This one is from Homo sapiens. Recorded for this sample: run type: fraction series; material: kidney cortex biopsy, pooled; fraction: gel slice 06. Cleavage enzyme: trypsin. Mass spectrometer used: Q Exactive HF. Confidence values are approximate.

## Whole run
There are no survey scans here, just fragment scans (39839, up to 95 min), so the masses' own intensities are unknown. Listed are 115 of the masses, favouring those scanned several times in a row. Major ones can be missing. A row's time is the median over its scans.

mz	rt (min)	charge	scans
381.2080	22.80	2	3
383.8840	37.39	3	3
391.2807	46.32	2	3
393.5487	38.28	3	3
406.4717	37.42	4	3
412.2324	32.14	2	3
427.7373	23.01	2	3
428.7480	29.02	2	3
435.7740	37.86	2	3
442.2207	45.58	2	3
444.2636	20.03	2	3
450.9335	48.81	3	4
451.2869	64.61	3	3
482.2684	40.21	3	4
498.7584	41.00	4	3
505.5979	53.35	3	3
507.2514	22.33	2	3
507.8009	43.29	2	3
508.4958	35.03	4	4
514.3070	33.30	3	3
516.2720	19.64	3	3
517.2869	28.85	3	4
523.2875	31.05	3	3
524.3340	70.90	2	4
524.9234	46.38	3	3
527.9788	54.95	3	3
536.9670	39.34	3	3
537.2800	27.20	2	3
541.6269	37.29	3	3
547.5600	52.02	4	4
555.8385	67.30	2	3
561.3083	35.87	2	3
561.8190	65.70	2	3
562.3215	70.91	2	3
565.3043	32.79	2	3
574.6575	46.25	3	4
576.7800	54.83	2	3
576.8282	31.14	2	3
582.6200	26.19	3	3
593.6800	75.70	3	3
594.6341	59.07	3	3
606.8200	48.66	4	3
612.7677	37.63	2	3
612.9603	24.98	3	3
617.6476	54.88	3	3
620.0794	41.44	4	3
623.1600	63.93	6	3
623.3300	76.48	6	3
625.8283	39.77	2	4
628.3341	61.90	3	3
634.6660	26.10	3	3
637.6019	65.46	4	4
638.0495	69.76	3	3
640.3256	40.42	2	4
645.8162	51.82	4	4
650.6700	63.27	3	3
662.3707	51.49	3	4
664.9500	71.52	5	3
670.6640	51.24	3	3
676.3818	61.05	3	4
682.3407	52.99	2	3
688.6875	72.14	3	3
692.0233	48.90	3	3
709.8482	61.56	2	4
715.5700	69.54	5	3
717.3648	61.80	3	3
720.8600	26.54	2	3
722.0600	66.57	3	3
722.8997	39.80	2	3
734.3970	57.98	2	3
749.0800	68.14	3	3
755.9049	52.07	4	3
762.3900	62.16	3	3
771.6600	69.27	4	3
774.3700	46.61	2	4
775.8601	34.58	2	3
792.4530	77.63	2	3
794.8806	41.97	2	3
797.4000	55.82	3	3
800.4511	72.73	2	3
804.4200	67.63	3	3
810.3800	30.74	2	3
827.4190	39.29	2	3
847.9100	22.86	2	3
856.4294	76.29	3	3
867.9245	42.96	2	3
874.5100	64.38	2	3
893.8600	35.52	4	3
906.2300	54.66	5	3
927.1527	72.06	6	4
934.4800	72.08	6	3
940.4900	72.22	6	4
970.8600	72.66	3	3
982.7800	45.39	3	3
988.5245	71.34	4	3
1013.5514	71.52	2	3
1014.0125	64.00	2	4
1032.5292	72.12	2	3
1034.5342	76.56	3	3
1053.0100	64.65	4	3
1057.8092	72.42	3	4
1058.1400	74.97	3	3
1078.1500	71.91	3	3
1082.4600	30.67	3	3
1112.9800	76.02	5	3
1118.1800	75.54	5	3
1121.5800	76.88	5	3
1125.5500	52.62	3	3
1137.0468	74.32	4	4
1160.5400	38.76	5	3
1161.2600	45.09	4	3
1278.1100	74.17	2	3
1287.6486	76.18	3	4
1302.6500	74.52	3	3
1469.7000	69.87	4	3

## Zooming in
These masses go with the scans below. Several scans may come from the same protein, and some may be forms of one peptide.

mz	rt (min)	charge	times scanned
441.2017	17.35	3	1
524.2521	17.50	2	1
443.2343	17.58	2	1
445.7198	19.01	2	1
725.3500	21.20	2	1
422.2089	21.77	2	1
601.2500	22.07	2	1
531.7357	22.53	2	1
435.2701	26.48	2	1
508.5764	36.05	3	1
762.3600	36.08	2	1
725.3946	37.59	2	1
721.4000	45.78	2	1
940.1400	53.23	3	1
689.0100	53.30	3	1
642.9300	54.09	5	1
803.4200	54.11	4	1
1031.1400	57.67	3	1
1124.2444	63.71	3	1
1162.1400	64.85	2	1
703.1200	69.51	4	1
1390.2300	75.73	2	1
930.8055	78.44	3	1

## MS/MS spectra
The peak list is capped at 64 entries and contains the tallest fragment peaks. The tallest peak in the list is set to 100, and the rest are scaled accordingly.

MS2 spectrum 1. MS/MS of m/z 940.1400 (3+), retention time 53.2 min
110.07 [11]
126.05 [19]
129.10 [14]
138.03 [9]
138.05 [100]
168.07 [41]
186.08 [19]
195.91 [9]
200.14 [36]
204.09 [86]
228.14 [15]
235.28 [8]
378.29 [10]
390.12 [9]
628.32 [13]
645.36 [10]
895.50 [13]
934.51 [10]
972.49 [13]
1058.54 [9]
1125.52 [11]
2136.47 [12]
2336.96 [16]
Potential peptides:
#1 NLTEGLKESPVC(cam)TSGWYHLAEAQVK as its M+1 isotope (prob. 0.60)
Protein: Superkiller complex protein 3 (SKIC3, Q6PGP7), if the peptide is right
Fragment matches: 110.07 immonium H, 129.10 y1-H2O, 200.14 a2, 228.14 b2, 628.32 b6, 645.36 y6, 895.50 y8, 972.49 b9

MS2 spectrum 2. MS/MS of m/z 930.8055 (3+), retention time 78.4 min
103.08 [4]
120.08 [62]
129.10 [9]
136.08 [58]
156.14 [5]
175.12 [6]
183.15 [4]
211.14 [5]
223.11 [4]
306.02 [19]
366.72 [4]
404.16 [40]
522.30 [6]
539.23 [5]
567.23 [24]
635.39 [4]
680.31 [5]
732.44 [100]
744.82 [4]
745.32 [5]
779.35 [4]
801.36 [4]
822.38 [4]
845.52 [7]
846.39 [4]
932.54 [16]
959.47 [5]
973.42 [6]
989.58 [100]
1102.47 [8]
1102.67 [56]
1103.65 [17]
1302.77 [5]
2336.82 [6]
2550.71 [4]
Potential peptides:
#1 C(pyrocam)LFYYKDEKEESILGSIPLLSFR (prob. 0.70)
Protein: Pleckstrin homology domain-containing family A member 6 (PLEKHA6, Q9Y2H5), if the peptide is right
Fragment matches: 120.08 immonium F, 136.08 immonium Y, 175.12 y1, 183.15 int(IP-CO), 211.14 int(IP), 366.72 y6++, 404.16 b3, 522.30 y4, 567.23 b4, 635.39 y5, 680.31 b10++, 732.44 y6, 744.82 b11++, 845.52 y7, 932.54 y8, 973.42 b7, 989.58 y9, 1102.47 b8, 1102.67 y10, 1302.77 y12

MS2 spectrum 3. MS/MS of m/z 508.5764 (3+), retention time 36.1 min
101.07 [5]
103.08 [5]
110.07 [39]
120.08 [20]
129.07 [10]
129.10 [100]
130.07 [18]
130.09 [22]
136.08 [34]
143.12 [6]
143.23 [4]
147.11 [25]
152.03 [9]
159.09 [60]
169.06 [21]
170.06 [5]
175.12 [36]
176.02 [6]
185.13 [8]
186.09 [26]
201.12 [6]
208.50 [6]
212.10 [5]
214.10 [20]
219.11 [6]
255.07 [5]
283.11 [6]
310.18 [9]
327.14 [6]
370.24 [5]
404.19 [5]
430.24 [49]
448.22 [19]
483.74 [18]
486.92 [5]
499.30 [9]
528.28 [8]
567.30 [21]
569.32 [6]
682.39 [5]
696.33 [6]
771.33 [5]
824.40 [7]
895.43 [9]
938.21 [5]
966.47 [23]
Potential peptides:
#1 GQWWAAQEHPSAR (prob. 0.99)
Protein: Papilin (PAPLN, O95428)
Fragment matches: 101.07 immonium Q, 110.07 immonium H, 159.09 immonium W, 169.06 b2-NH3, 175.12 y1, 186.09 b2, 404.19 y7-NH3++, 430.24 y4, 448.22 y8++, 483.74 y9++, 567.30 y5, 696.33 y6, 824.40 y7, 895.43 y8, 966.47 y9

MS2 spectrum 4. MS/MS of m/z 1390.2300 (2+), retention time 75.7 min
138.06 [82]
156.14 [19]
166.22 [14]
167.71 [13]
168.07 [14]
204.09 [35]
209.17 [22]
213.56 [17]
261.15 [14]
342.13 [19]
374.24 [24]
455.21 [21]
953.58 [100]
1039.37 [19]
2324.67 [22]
Potential peptides:
#1 ETELYQYNILQMNAIPAAQVILNK as its M+2 isotope (prob. 0.25)
#2 ETELYQYN(deam)ILQMNAIPAAQVILNK as its M+1 isotope (prob. 0.15)
#3 ETELYQYNILQMN(deam)AIPAAQVILNK as its M+1 isotope (prob. 0.10)
Protein: Superkiller complex protein 3 (SKIC3, Q6PGP7), if the peptide is right
Fragment matches (best match): 261.15 y2, 342.13 b3-H2O, 374.24 y3, 455.21 b4-H2O, 953.58 y9

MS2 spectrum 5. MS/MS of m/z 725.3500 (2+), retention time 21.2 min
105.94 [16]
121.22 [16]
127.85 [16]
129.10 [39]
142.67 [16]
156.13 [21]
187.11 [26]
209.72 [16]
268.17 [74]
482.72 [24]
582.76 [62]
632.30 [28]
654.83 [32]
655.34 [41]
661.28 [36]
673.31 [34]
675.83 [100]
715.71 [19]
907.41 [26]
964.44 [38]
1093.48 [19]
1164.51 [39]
Potential peptides:
#1 VSVAEGPHHAGC(cam)TK (prob. 0.90)
Protein: Papilin (PAPLN, O95428)
Fragment matches: 129.10 y1-H2O, 187.11 b2, 268.17 b3-H2O, 482.72 y9++, 582.76 y11++, 632.30 y12++, 673.31 y6, 907.41 y8, 964.44 y9, 1093.48 y10, 1164.51 y11

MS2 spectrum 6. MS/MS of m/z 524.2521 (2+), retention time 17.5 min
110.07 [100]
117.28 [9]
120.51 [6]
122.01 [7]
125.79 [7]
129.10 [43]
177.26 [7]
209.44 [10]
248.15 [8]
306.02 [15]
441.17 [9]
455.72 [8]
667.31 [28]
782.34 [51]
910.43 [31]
Potential peptides:
#1 HKDSNYQR (prob. 0.90)
Protein: Superkiller complex protein 3 (SKIC3, Q6PGP7)
Fragment matches: 110.07 immonium H, 248.15 b2-H2O, 455.72 y7++, 667.31 y5, 782.34 y6, 910.43 y7

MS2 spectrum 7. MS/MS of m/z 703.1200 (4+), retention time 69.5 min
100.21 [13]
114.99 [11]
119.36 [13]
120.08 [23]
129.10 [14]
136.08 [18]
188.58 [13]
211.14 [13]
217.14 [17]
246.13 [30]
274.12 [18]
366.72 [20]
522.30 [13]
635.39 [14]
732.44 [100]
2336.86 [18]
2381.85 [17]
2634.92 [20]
Potential peptides:
#1 C(cam)LFYYKDEKEESILGSIPLLSFR as its M+2 isotope (prob. 0.60)
Protein: Pleckstrin homology domain-containing family A member 6 (PLEKHA6, Q9Y2H5), if the peptide is right
Fragment matches: 120.08 immonium F, 136.08 immonium Y, 211.14 int(IP), 246.13 a2, 274.12 b2, 366.72 y6++, 522.30 y4, 635.39 y5, 732.44 y6

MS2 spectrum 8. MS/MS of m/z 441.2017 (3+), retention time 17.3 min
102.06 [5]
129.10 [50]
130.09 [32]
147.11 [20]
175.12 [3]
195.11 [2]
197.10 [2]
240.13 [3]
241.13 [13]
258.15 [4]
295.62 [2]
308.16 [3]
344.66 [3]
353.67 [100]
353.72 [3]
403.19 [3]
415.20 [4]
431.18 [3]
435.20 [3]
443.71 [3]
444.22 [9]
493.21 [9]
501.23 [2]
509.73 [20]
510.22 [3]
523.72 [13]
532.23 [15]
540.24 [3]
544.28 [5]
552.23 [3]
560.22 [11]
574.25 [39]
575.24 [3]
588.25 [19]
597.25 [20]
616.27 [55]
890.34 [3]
Potential peptides:
#1 TRGEGDGRGC(cam)EK (prob. 0.99)
Protein: Pleckstrin homology domain-containing family A member 6 (PLEKHA6, Q9Y2H5)
Fragment matches: 102.06 immonium E, 129.10 y1-H2O, 130.09 y1-NH3, 147.11 y1, 241.13 b2-NH3, 344.66 y6-H2O++, 353.67 y6++, 415.20 b8++, 431.18 y8-NH3++, 435.20 p-H2O+++, 443.71 b9++, 444.22 b4, 493.21 y4, 523.72 b10++, 588.25 b11++, 616.27 b6

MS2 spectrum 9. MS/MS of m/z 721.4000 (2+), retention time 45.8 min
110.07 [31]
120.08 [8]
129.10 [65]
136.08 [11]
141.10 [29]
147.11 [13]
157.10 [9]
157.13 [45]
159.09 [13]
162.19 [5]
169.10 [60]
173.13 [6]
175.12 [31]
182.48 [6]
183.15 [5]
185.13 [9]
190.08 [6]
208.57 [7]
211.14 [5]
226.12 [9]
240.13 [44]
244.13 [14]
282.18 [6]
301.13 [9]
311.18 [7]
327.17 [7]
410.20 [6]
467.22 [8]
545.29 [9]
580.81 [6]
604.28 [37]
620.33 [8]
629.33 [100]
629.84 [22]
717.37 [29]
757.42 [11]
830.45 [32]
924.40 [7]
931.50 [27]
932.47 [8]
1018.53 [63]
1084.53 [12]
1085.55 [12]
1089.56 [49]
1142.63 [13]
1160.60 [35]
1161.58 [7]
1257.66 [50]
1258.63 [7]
Potential peptides:
#1 ALPAASTILHYER (prob. 0.90)
Protein: Papilin (PAPLN, O95428)
Fragment matches: 110.07 immonium H, 136.08 immonium Y, 141.10 int(PA-CO), 157.13 a2, 169.10 int(PA), 175.12 y1, 185.13 b2, 211.14 int(LP), 240.13 int(PAA), 282.18 b3, 301.13 int(HY), 327.17 int(PAAS), 467.22 y3, 545.29 y9++, 580.81 y10++, 604.28 y4, 620.33 y11-H2O++, 629.33 y11++, 717.37 y5, 830.45 y6, 931.50 y7, 1018.53 y8, 1089.56 y9, 1160.60 y10, 1257.66 y11

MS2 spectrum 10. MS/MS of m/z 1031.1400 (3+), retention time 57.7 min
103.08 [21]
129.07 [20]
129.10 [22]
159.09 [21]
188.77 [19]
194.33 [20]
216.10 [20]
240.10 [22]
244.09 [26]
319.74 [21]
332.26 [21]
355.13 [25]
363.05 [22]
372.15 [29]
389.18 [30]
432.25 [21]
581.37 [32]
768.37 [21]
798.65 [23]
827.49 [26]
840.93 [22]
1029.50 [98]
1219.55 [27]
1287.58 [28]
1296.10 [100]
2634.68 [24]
Potential peptides:
#1 QDQQPGPGEAPHTQAFGEWPWGQELGSR as its M+1 isotope (prob. 0.55)
Protein: Papilin (PAPLN, O95428), if the peptide is right
Fragment matches: 159.09 immonium W, 216.10 a2, 244.09 b2, 355.13 b3-NH3, 372.15 b3, 432.25 y4, 1029.50 y9, 1287.58 y24-NH3++, 1296.10 y24++

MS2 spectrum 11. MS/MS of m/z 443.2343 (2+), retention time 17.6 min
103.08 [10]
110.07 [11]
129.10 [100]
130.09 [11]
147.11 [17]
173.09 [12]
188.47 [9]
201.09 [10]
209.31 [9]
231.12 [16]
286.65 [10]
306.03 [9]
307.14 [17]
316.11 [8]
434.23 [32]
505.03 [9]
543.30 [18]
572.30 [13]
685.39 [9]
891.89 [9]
Potential peptides:
#1 EALKHC(cam)K (prob. 0.98)
Protein: Superkiller complex protein 3 (SKIC3, Q6PGP7)
Fragment matches: 110.07 immonium H, 129.10 y1-H2O, 130.09 y1-NH3, 147.11 y1, 173.09 a2, 201.09 b2, 286.65 y4++, 307.14 y2, 434.23 p-H2O++, 572.30 y4, 685.39 y5

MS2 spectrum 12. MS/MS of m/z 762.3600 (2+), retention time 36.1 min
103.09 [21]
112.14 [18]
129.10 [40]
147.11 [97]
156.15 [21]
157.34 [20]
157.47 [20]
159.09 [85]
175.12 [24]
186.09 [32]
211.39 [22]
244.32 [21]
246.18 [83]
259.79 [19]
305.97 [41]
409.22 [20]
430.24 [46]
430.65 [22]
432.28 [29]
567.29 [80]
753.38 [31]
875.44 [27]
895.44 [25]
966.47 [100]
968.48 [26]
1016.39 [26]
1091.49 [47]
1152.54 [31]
Same neutral mass as scan 3, in a different charge state and at about the same time. Shared peaks include scan 3's b2, y1, y4, y5, y8 and y9.
Potential peptides:
#1 GQWWAAQEHPSAR (prob. 0.99)
Protein: Papilin (PAPLN, O95428)
Fragment matches: 159.09 immonium W, 175.12 y1, 186.09 b2, 430.24 y4, 567.29 y5, 895.44 y8, 966.47 y9, 1152.54 y10

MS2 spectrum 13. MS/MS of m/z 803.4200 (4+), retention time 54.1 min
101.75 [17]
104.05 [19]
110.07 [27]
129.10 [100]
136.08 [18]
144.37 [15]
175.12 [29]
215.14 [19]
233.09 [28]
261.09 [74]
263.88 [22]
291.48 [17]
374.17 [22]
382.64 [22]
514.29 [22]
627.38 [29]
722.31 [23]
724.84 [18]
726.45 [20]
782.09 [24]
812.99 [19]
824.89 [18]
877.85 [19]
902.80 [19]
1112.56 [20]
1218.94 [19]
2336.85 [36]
Potential peptides:
#1 MELEPQHYDVDINKELSTPDKVLIPER as its M+2 isotope (prob. 0.80)
#2 MELEPQHYDVDIN(deam)KELSTPDKVLIPER as its M+1 isotope (prob. 0.05)
Protein: Pleckstrin homology domain-containing family A member 6 (PLEKHA6, Q9Y2H5)
Fragment matches (best match): 104.05 immonium M, 110.07 immonium H, 136.08 immonium Y, 175.12 y1, 233.09 a2, 261.09 b2, 374.17 b3, 514.29 y4, 627.38 y5, 726.45 y6, 782.09 y20+++, 902.80 y23+++

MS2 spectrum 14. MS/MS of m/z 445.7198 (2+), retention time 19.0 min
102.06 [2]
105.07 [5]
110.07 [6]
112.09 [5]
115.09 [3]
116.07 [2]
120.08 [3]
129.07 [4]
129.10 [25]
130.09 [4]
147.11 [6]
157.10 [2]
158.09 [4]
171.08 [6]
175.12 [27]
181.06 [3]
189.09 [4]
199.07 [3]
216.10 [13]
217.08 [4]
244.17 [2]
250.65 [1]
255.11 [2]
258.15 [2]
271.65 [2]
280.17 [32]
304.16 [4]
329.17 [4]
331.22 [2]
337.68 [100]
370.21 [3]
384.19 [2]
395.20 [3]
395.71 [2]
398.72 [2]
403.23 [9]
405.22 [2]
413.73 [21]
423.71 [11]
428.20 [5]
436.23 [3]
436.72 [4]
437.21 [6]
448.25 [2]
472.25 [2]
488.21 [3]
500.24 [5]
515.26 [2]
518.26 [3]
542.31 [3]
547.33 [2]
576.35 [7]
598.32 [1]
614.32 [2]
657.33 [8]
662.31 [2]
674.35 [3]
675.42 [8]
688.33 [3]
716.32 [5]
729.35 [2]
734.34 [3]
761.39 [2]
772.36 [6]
Potential peptides:
#1 TDDRVER (prob. 0.99)
Protein: Microsomal glutathione S-transferase 1 (MGST1, P10620)
Fragment matches: 102.06 immonium E, 112.09 immonium R-NH3, 158.09 y1-NH3, 175.12 y1, 189.09 a2, 199.07 b2-H2O, 217.08 b2, 271.65 y4-NH3++, 280.17 y4++, 304.16 y2, 329.17 y5-NH3++, 337.68 y5++, 395.20 y6++, 403.23 y3, 437.21 p-NH3++, 488.21 b4, 500.24 int(DRVE), 542.31 y4-NH3, 657.33 y5-NH3, 688.33 a6, 716.32 b6, 772.36 y6-NH3

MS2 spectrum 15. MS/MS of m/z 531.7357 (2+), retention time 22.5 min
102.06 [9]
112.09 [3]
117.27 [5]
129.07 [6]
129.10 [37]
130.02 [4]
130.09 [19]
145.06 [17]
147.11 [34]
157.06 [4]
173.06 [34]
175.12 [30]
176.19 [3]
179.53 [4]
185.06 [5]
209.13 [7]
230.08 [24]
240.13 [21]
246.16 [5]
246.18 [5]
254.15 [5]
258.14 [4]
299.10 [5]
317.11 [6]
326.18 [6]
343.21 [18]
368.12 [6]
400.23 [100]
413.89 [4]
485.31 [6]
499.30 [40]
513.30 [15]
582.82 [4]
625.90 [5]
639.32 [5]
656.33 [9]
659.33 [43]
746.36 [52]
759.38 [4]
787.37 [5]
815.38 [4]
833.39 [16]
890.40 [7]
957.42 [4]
Potential peptides:
#1 DGGSSC(cam)VGPAR (prob. 0.99)
Protein: Papilin (PAPLN, O95428)
Fragment matches: 112.09 immonium R-NH3, 145.06 a2, 173.06 b2, 175.12 y1, 230.08 b3, 246.16 y2, 254.15 int(VGP), 299.10 b4-H2O, 317.11 b4, 326.18 y3-NH3, 343.21 y3, 400.23 y4, 499.30 y5, 659.33 y6, 746.36 y7, 815.38 y8-H2O, 833.39 y8, 890.40 y9

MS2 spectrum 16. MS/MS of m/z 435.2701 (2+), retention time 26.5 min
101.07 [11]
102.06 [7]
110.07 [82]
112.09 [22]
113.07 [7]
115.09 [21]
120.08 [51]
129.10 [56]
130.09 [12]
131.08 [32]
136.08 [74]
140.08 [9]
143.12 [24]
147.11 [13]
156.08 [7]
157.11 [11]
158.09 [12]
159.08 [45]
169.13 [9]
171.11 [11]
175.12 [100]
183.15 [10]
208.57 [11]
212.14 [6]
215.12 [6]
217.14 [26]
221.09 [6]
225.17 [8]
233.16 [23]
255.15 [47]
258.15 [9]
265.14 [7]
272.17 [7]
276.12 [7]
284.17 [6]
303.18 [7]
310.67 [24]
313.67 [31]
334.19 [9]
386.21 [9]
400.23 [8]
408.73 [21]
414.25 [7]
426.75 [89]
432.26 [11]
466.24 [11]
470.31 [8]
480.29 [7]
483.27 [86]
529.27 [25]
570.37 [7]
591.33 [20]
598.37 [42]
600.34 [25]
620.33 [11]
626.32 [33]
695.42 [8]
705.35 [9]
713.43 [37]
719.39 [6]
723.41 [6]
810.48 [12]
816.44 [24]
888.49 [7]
Potential peptides:
#1 RLSLQPR (prob. 0.98)
Protein: Pleckstrin homology domain-containing family A member 6 (PLEKHA6, Q9Y2H5)
Fragment matches: 101.07 immonium Q, 112.09 immonium R-NH3, 157.11 y1-H2O, 158.09 y1-NH3, 175.12 y1, 255.15 y2-NH3, 272.17 y2, 400.23 y3, 426.75 p-NH3++, 470.31 b4, 570.37 a5, 598.37 b5, 600.34 y5, 695.42 b6, 713.43 y6
Another precursor seems to contribute: TGSAVAPVHPPNR, 3+, precursor 434.90. Ions: 159.08 b2, 386.21 y3, 483.27 y4, 620.33 y5, 719.39 y6, 816.44 y7

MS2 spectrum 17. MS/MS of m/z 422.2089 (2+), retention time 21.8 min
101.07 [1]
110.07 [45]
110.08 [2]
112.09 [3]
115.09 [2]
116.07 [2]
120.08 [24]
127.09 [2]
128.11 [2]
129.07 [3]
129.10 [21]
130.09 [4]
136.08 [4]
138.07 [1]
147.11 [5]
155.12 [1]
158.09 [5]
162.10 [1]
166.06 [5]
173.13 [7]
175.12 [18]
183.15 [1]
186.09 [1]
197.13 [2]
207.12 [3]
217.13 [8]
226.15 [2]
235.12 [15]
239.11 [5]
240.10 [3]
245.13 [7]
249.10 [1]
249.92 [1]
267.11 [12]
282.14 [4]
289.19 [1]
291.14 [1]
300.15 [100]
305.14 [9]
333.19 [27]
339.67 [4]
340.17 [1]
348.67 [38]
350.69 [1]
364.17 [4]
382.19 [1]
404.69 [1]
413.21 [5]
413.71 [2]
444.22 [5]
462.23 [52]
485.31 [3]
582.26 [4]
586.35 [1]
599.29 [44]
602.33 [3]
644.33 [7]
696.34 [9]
Potential peptides:
#1 FPHESAR (prob. 0.99)
Protein: Superkiller complex protein 3 (SKIC3, Q6PGP7)
Fragment matches: 110.07 immonium H, 112.09 immonium R-NH3, 120.08 immonium F, 158.09 y1-NH3, 175.12 y1, 207.12 int(PH-CO), 217.13 a2, 235.12 int(PH), 239.11 int(HE-CO), 245.13 b2, 249.10 int(HE-H2O), 267.11 int(HE), 291.14 y5-H2O++, 300.15 y5++, 333.19 y3, 339.67 y6-H2O++, 348.67 y6++, 364.17 b3-H2O, 382.19 b3, 413.21 p-H2O++, 444.22 y4-H2O, 462.23 y4, 582.26 y5-NH3, 599.29 y5, 696.34 y6

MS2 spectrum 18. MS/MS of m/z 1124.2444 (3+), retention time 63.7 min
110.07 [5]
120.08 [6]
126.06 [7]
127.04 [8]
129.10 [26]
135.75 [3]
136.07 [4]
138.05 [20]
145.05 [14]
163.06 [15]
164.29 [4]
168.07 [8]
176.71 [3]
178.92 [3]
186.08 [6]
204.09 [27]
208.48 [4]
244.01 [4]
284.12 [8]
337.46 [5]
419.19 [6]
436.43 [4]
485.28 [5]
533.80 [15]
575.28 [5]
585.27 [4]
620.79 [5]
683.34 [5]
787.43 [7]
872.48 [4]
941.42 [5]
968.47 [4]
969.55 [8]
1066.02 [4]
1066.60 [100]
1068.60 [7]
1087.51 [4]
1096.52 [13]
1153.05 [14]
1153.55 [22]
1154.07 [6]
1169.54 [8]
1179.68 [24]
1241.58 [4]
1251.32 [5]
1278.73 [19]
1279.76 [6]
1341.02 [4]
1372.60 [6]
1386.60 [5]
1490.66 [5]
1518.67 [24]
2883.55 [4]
Potential peptides:
#1 NRPLSDEELDAMFPEGYKVLPPPAGYVPIR (prob. 0.90)
Protein: Splicing factor 3B subunit 1 (SF3B1, O75533)
Fragment matches: 120.08 immonium F, 136.07 immonium Y, 284.12 int(PEG), 485.28 y9++, 533.80 y10++, 575.28 int(PEGYK), 585.27 b10++, 620.79 b11++, 683.34 b6, 941.42 b8, 969.55 y9, 1066.60 y10, 1087.51 b19-H2O++, 1096.52 b19++, 1153.05 b20++, 1153.55 b20++ isotope, 1169.54 b10, 1179.68 y11, 1241.58 b22-NH3++, 1278.73 y12, 1518.67 b13

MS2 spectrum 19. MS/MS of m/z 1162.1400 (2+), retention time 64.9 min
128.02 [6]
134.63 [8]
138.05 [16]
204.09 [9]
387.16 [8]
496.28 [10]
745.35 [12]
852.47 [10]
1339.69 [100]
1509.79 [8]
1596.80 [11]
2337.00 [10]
Potential peptides:
#1 VLGELTISGLPPTVTVPEGDTAR as its M+1 isotope (prob. 0.60)
Protein: Papilin (PAPLN, O95428), if the peptide is right
Fragment matches: 496.28 int(PPTVT), 745.35 y7, 1339.69 y13, 1509.79 y15, 1596.80 y16

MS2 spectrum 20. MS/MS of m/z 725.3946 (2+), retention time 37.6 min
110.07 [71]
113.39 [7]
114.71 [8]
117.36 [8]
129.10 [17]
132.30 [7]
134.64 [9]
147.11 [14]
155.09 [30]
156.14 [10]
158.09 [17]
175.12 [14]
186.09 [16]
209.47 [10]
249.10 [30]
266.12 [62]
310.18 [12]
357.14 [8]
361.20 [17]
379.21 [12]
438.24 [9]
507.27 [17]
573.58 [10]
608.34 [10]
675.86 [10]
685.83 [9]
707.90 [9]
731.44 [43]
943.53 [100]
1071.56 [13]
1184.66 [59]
Potential peptides:
#1 HQLQPDGSLVISR (prob. 0.90)
Protein: Papilin (PAPLN, O95428)
Fragment matches: 110.07 immonium H, 158.09 y1-NH3, 175.12 y1, 249.10 b2-NH3, 266.12 b2, 361.20 b3-H2O, 379.21 b3, 507.27 b4, 731.44 y7, 943.53 y9, 1184.66 y11

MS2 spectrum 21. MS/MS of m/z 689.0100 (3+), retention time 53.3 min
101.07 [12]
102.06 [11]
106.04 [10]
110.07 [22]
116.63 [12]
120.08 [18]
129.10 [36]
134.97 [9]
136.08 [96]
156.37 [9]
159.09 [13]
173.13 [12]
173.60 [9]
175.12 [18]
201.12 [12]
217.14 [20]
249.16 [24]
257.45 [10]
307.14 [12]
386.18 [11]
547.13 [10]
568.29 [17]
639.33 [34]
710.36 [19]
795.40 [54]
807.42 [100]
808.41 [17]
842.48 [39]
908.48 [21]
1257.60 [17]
Potential peptides:
#1 LPPRSEDIYADPAAYVMR as its M+1 isotope (prob. 0.90)
Protein: Pleckstrin homology domain-containing family A member 6 (PLEKHA6, Q9Y2H5)
Fragment matches: 102.06 immonium E, 136.08 immonium Y, 175.12 y1, 568.29 y4, 639.33 y5, 710.36 y6, 795.40 b7, 807.42 y7, 908.48 b8, 1257.60 b11

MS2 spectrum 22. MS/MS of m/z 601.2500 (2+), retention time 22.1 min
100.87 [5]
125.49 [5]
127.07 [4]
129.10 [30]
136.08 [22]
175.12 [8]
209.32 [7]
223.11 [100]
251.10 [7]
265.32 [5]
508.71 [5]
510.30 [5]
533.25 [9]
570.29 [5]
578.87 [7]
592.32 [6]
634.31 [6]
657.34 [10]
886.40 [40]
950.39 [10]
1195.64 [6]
Potential peptides:
#1 SYGGDSTGGM(ox)PR as its M+1 isotope (prob. 0.50)
#2 SYGGDSTGGMP(ox)R as its M+1 isotope (prob. 0.10)
Protein: Papilin (PAPLN, O95428), if the peptide is right
Fragment matches (best match): 136.08 immonium Y, 175.12 y1, 223.11 a2, 251.10 b2, 533.25 y5, 634.31 y6, 657.34 y7-CH4SO, 886.40 y10-CH4SO, 950.39 y10

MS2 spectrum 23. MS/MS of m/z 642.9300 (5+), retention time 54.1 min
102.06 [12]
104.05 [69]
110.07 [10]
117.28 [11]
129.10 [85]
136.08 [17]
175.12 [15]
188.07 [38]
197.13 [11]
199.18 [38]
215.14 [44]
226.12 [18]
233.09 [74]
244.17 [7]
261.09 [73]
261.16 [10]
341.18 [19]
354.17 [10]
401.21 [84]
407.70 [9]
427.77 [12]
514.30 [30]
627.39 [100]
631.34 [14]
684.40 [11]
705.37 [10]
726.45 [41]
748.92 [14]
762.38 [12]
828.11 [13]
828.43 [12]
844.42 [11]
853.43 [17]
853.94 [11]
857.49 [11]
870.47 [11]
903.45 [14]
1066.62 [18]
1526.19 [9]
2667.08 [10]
Potential peptides:
#1 MELEPQHYDVDINKELSTPDKVLIPER as its M+2 isotope (prob. 0.50)
#2 MELEPQHYDVDIN(deam)KELSTPDKVLIPER as its M+1 isotope (prob. 0.35)
Protein: Pleckstrin homology domain-containing family A member 6 (PLEKHA6, Q9Y2H5)
Fragment matches (best match): 102.06 immonium E, 104.05 immonium M, 110.07 immonium H, 136.08 immonium Y, 175.12 y1, 226.12 int(PQ), 233.09 a2, 261.09 b2, 341.18 int(PDK), 401.21 y3, 427.77 y7++, 514.30 y4, 627.39 y5, 684.40 y12++, 726.45 y6, 748.92 y13++, 870.47 y22+++, 1066.62 y9

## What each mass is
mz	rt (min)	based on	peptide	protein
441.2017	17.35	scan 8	TRGEGDGRGC(cam)EK	PLEKHA6
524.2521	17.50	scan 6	HKDSNYQR	SKIC3
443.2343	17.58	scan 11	EALKHC(cam)K	SKIC3
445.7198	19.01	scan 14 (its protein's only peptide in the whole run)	TDDRVER	MGST1 (rests on one peptide)
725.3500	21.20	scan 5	VSVAEGPHHAGC(cam)TK	PAPLN
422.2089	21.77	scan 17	FPHESAR	SKIC3
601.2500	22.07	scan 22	SYGGDSTGGM(ox)PR as its M+1 isotope (only a guess)	PAPLN, if the peptide is right
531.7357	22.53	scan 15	DGGSSC(cam)VGPAR	PAPLN
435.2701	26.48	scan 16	RLSLQPR	PLEKHA6
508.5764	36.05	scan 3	GQWWAAQEHPSAR	PAPLN
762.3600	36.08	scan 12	GQWWAAQEHPSAR	PAPLN
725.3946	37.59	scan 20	HQLQPDGSLVISR	PAPLN
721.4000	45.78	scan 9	ALPAASTILHYER	PAPLN
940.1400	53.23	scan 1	NLTEGLKESPVC(cam)TSGWYHLAEAQVK as its M+1 isotope (uncertain)	SKIC3, if the peptide is right
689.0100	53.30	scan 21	LPPRSEDIYADPAAYVMR as its M+1 isotope	PLEKHA6
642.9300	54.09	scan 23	MELEPQHYDVDINKELSTPDKVLIPER as its M+2 isotope (uncertain)	PLEKHA6
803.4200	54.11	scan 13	MELEPQHYDVDINKELSTPDKVLIPER as its M+2 isotope (uncertain)	PLEKHA6
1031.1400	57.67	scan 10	QDQQPGPGEAPHTQAFGEWPWGQELGSR as its M+1 isotope (uncertain)	PAPLN, if the peptide is right
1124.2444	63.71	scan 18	NRPLSDEELDAMFPEGYKVLPPPAGYVPIR	SF3B1
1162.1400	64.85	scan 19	VLGELTISGLPPTVTVPEGDTAR as its M+1 isotope (uncertain)	PAPLN, if the peptide is right
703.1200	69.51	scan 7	C(cam)LFYYKDEKEESILGSIPLLSFR as its M+2 isotope (uncertain)	PLEKHA6, if the peptide is right
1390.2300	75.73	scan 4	ETELYQYNILQMNAIPAAQVILNK as its M+2 isotope (only a guess)	SKIC3, if the peptide is right
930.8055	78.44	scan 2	C(pyrocam)LFYYKDEKEESILGSIPLLSFR (uncertain)	PLEKHA6, if the peptide is right

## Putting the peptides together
- Scans 3, 5, 9, 12, 15 and 20: 5 peptides of Papilin (PAPLN, O95428). These scans cover residues 59-69, 245-257, 573-585, 670-683 and 1089-1101 of its 1278 residues. Scans 10, 19 and 22 may belong here too.
- Scans 6, 11 and 17: 3 peptides of Superkiller complex protein 3 (SKIC3, Q6PGP7). These scans cover residues 24-30, 215-221 and 1154-1161 of its 1564 residues. Scans 1 and 4 may belong here too.
- Scans 8, 13, 16, 21 and 23: 4 peptides of Pleckstrin homology domain-containing family A member 6 (PLEKHA6, Q9Y2H5). These scans cover residues 207-218, 446-452, 484-501 and 903-929 of its 1048 residues. Scans 2 and 7 may belong here too.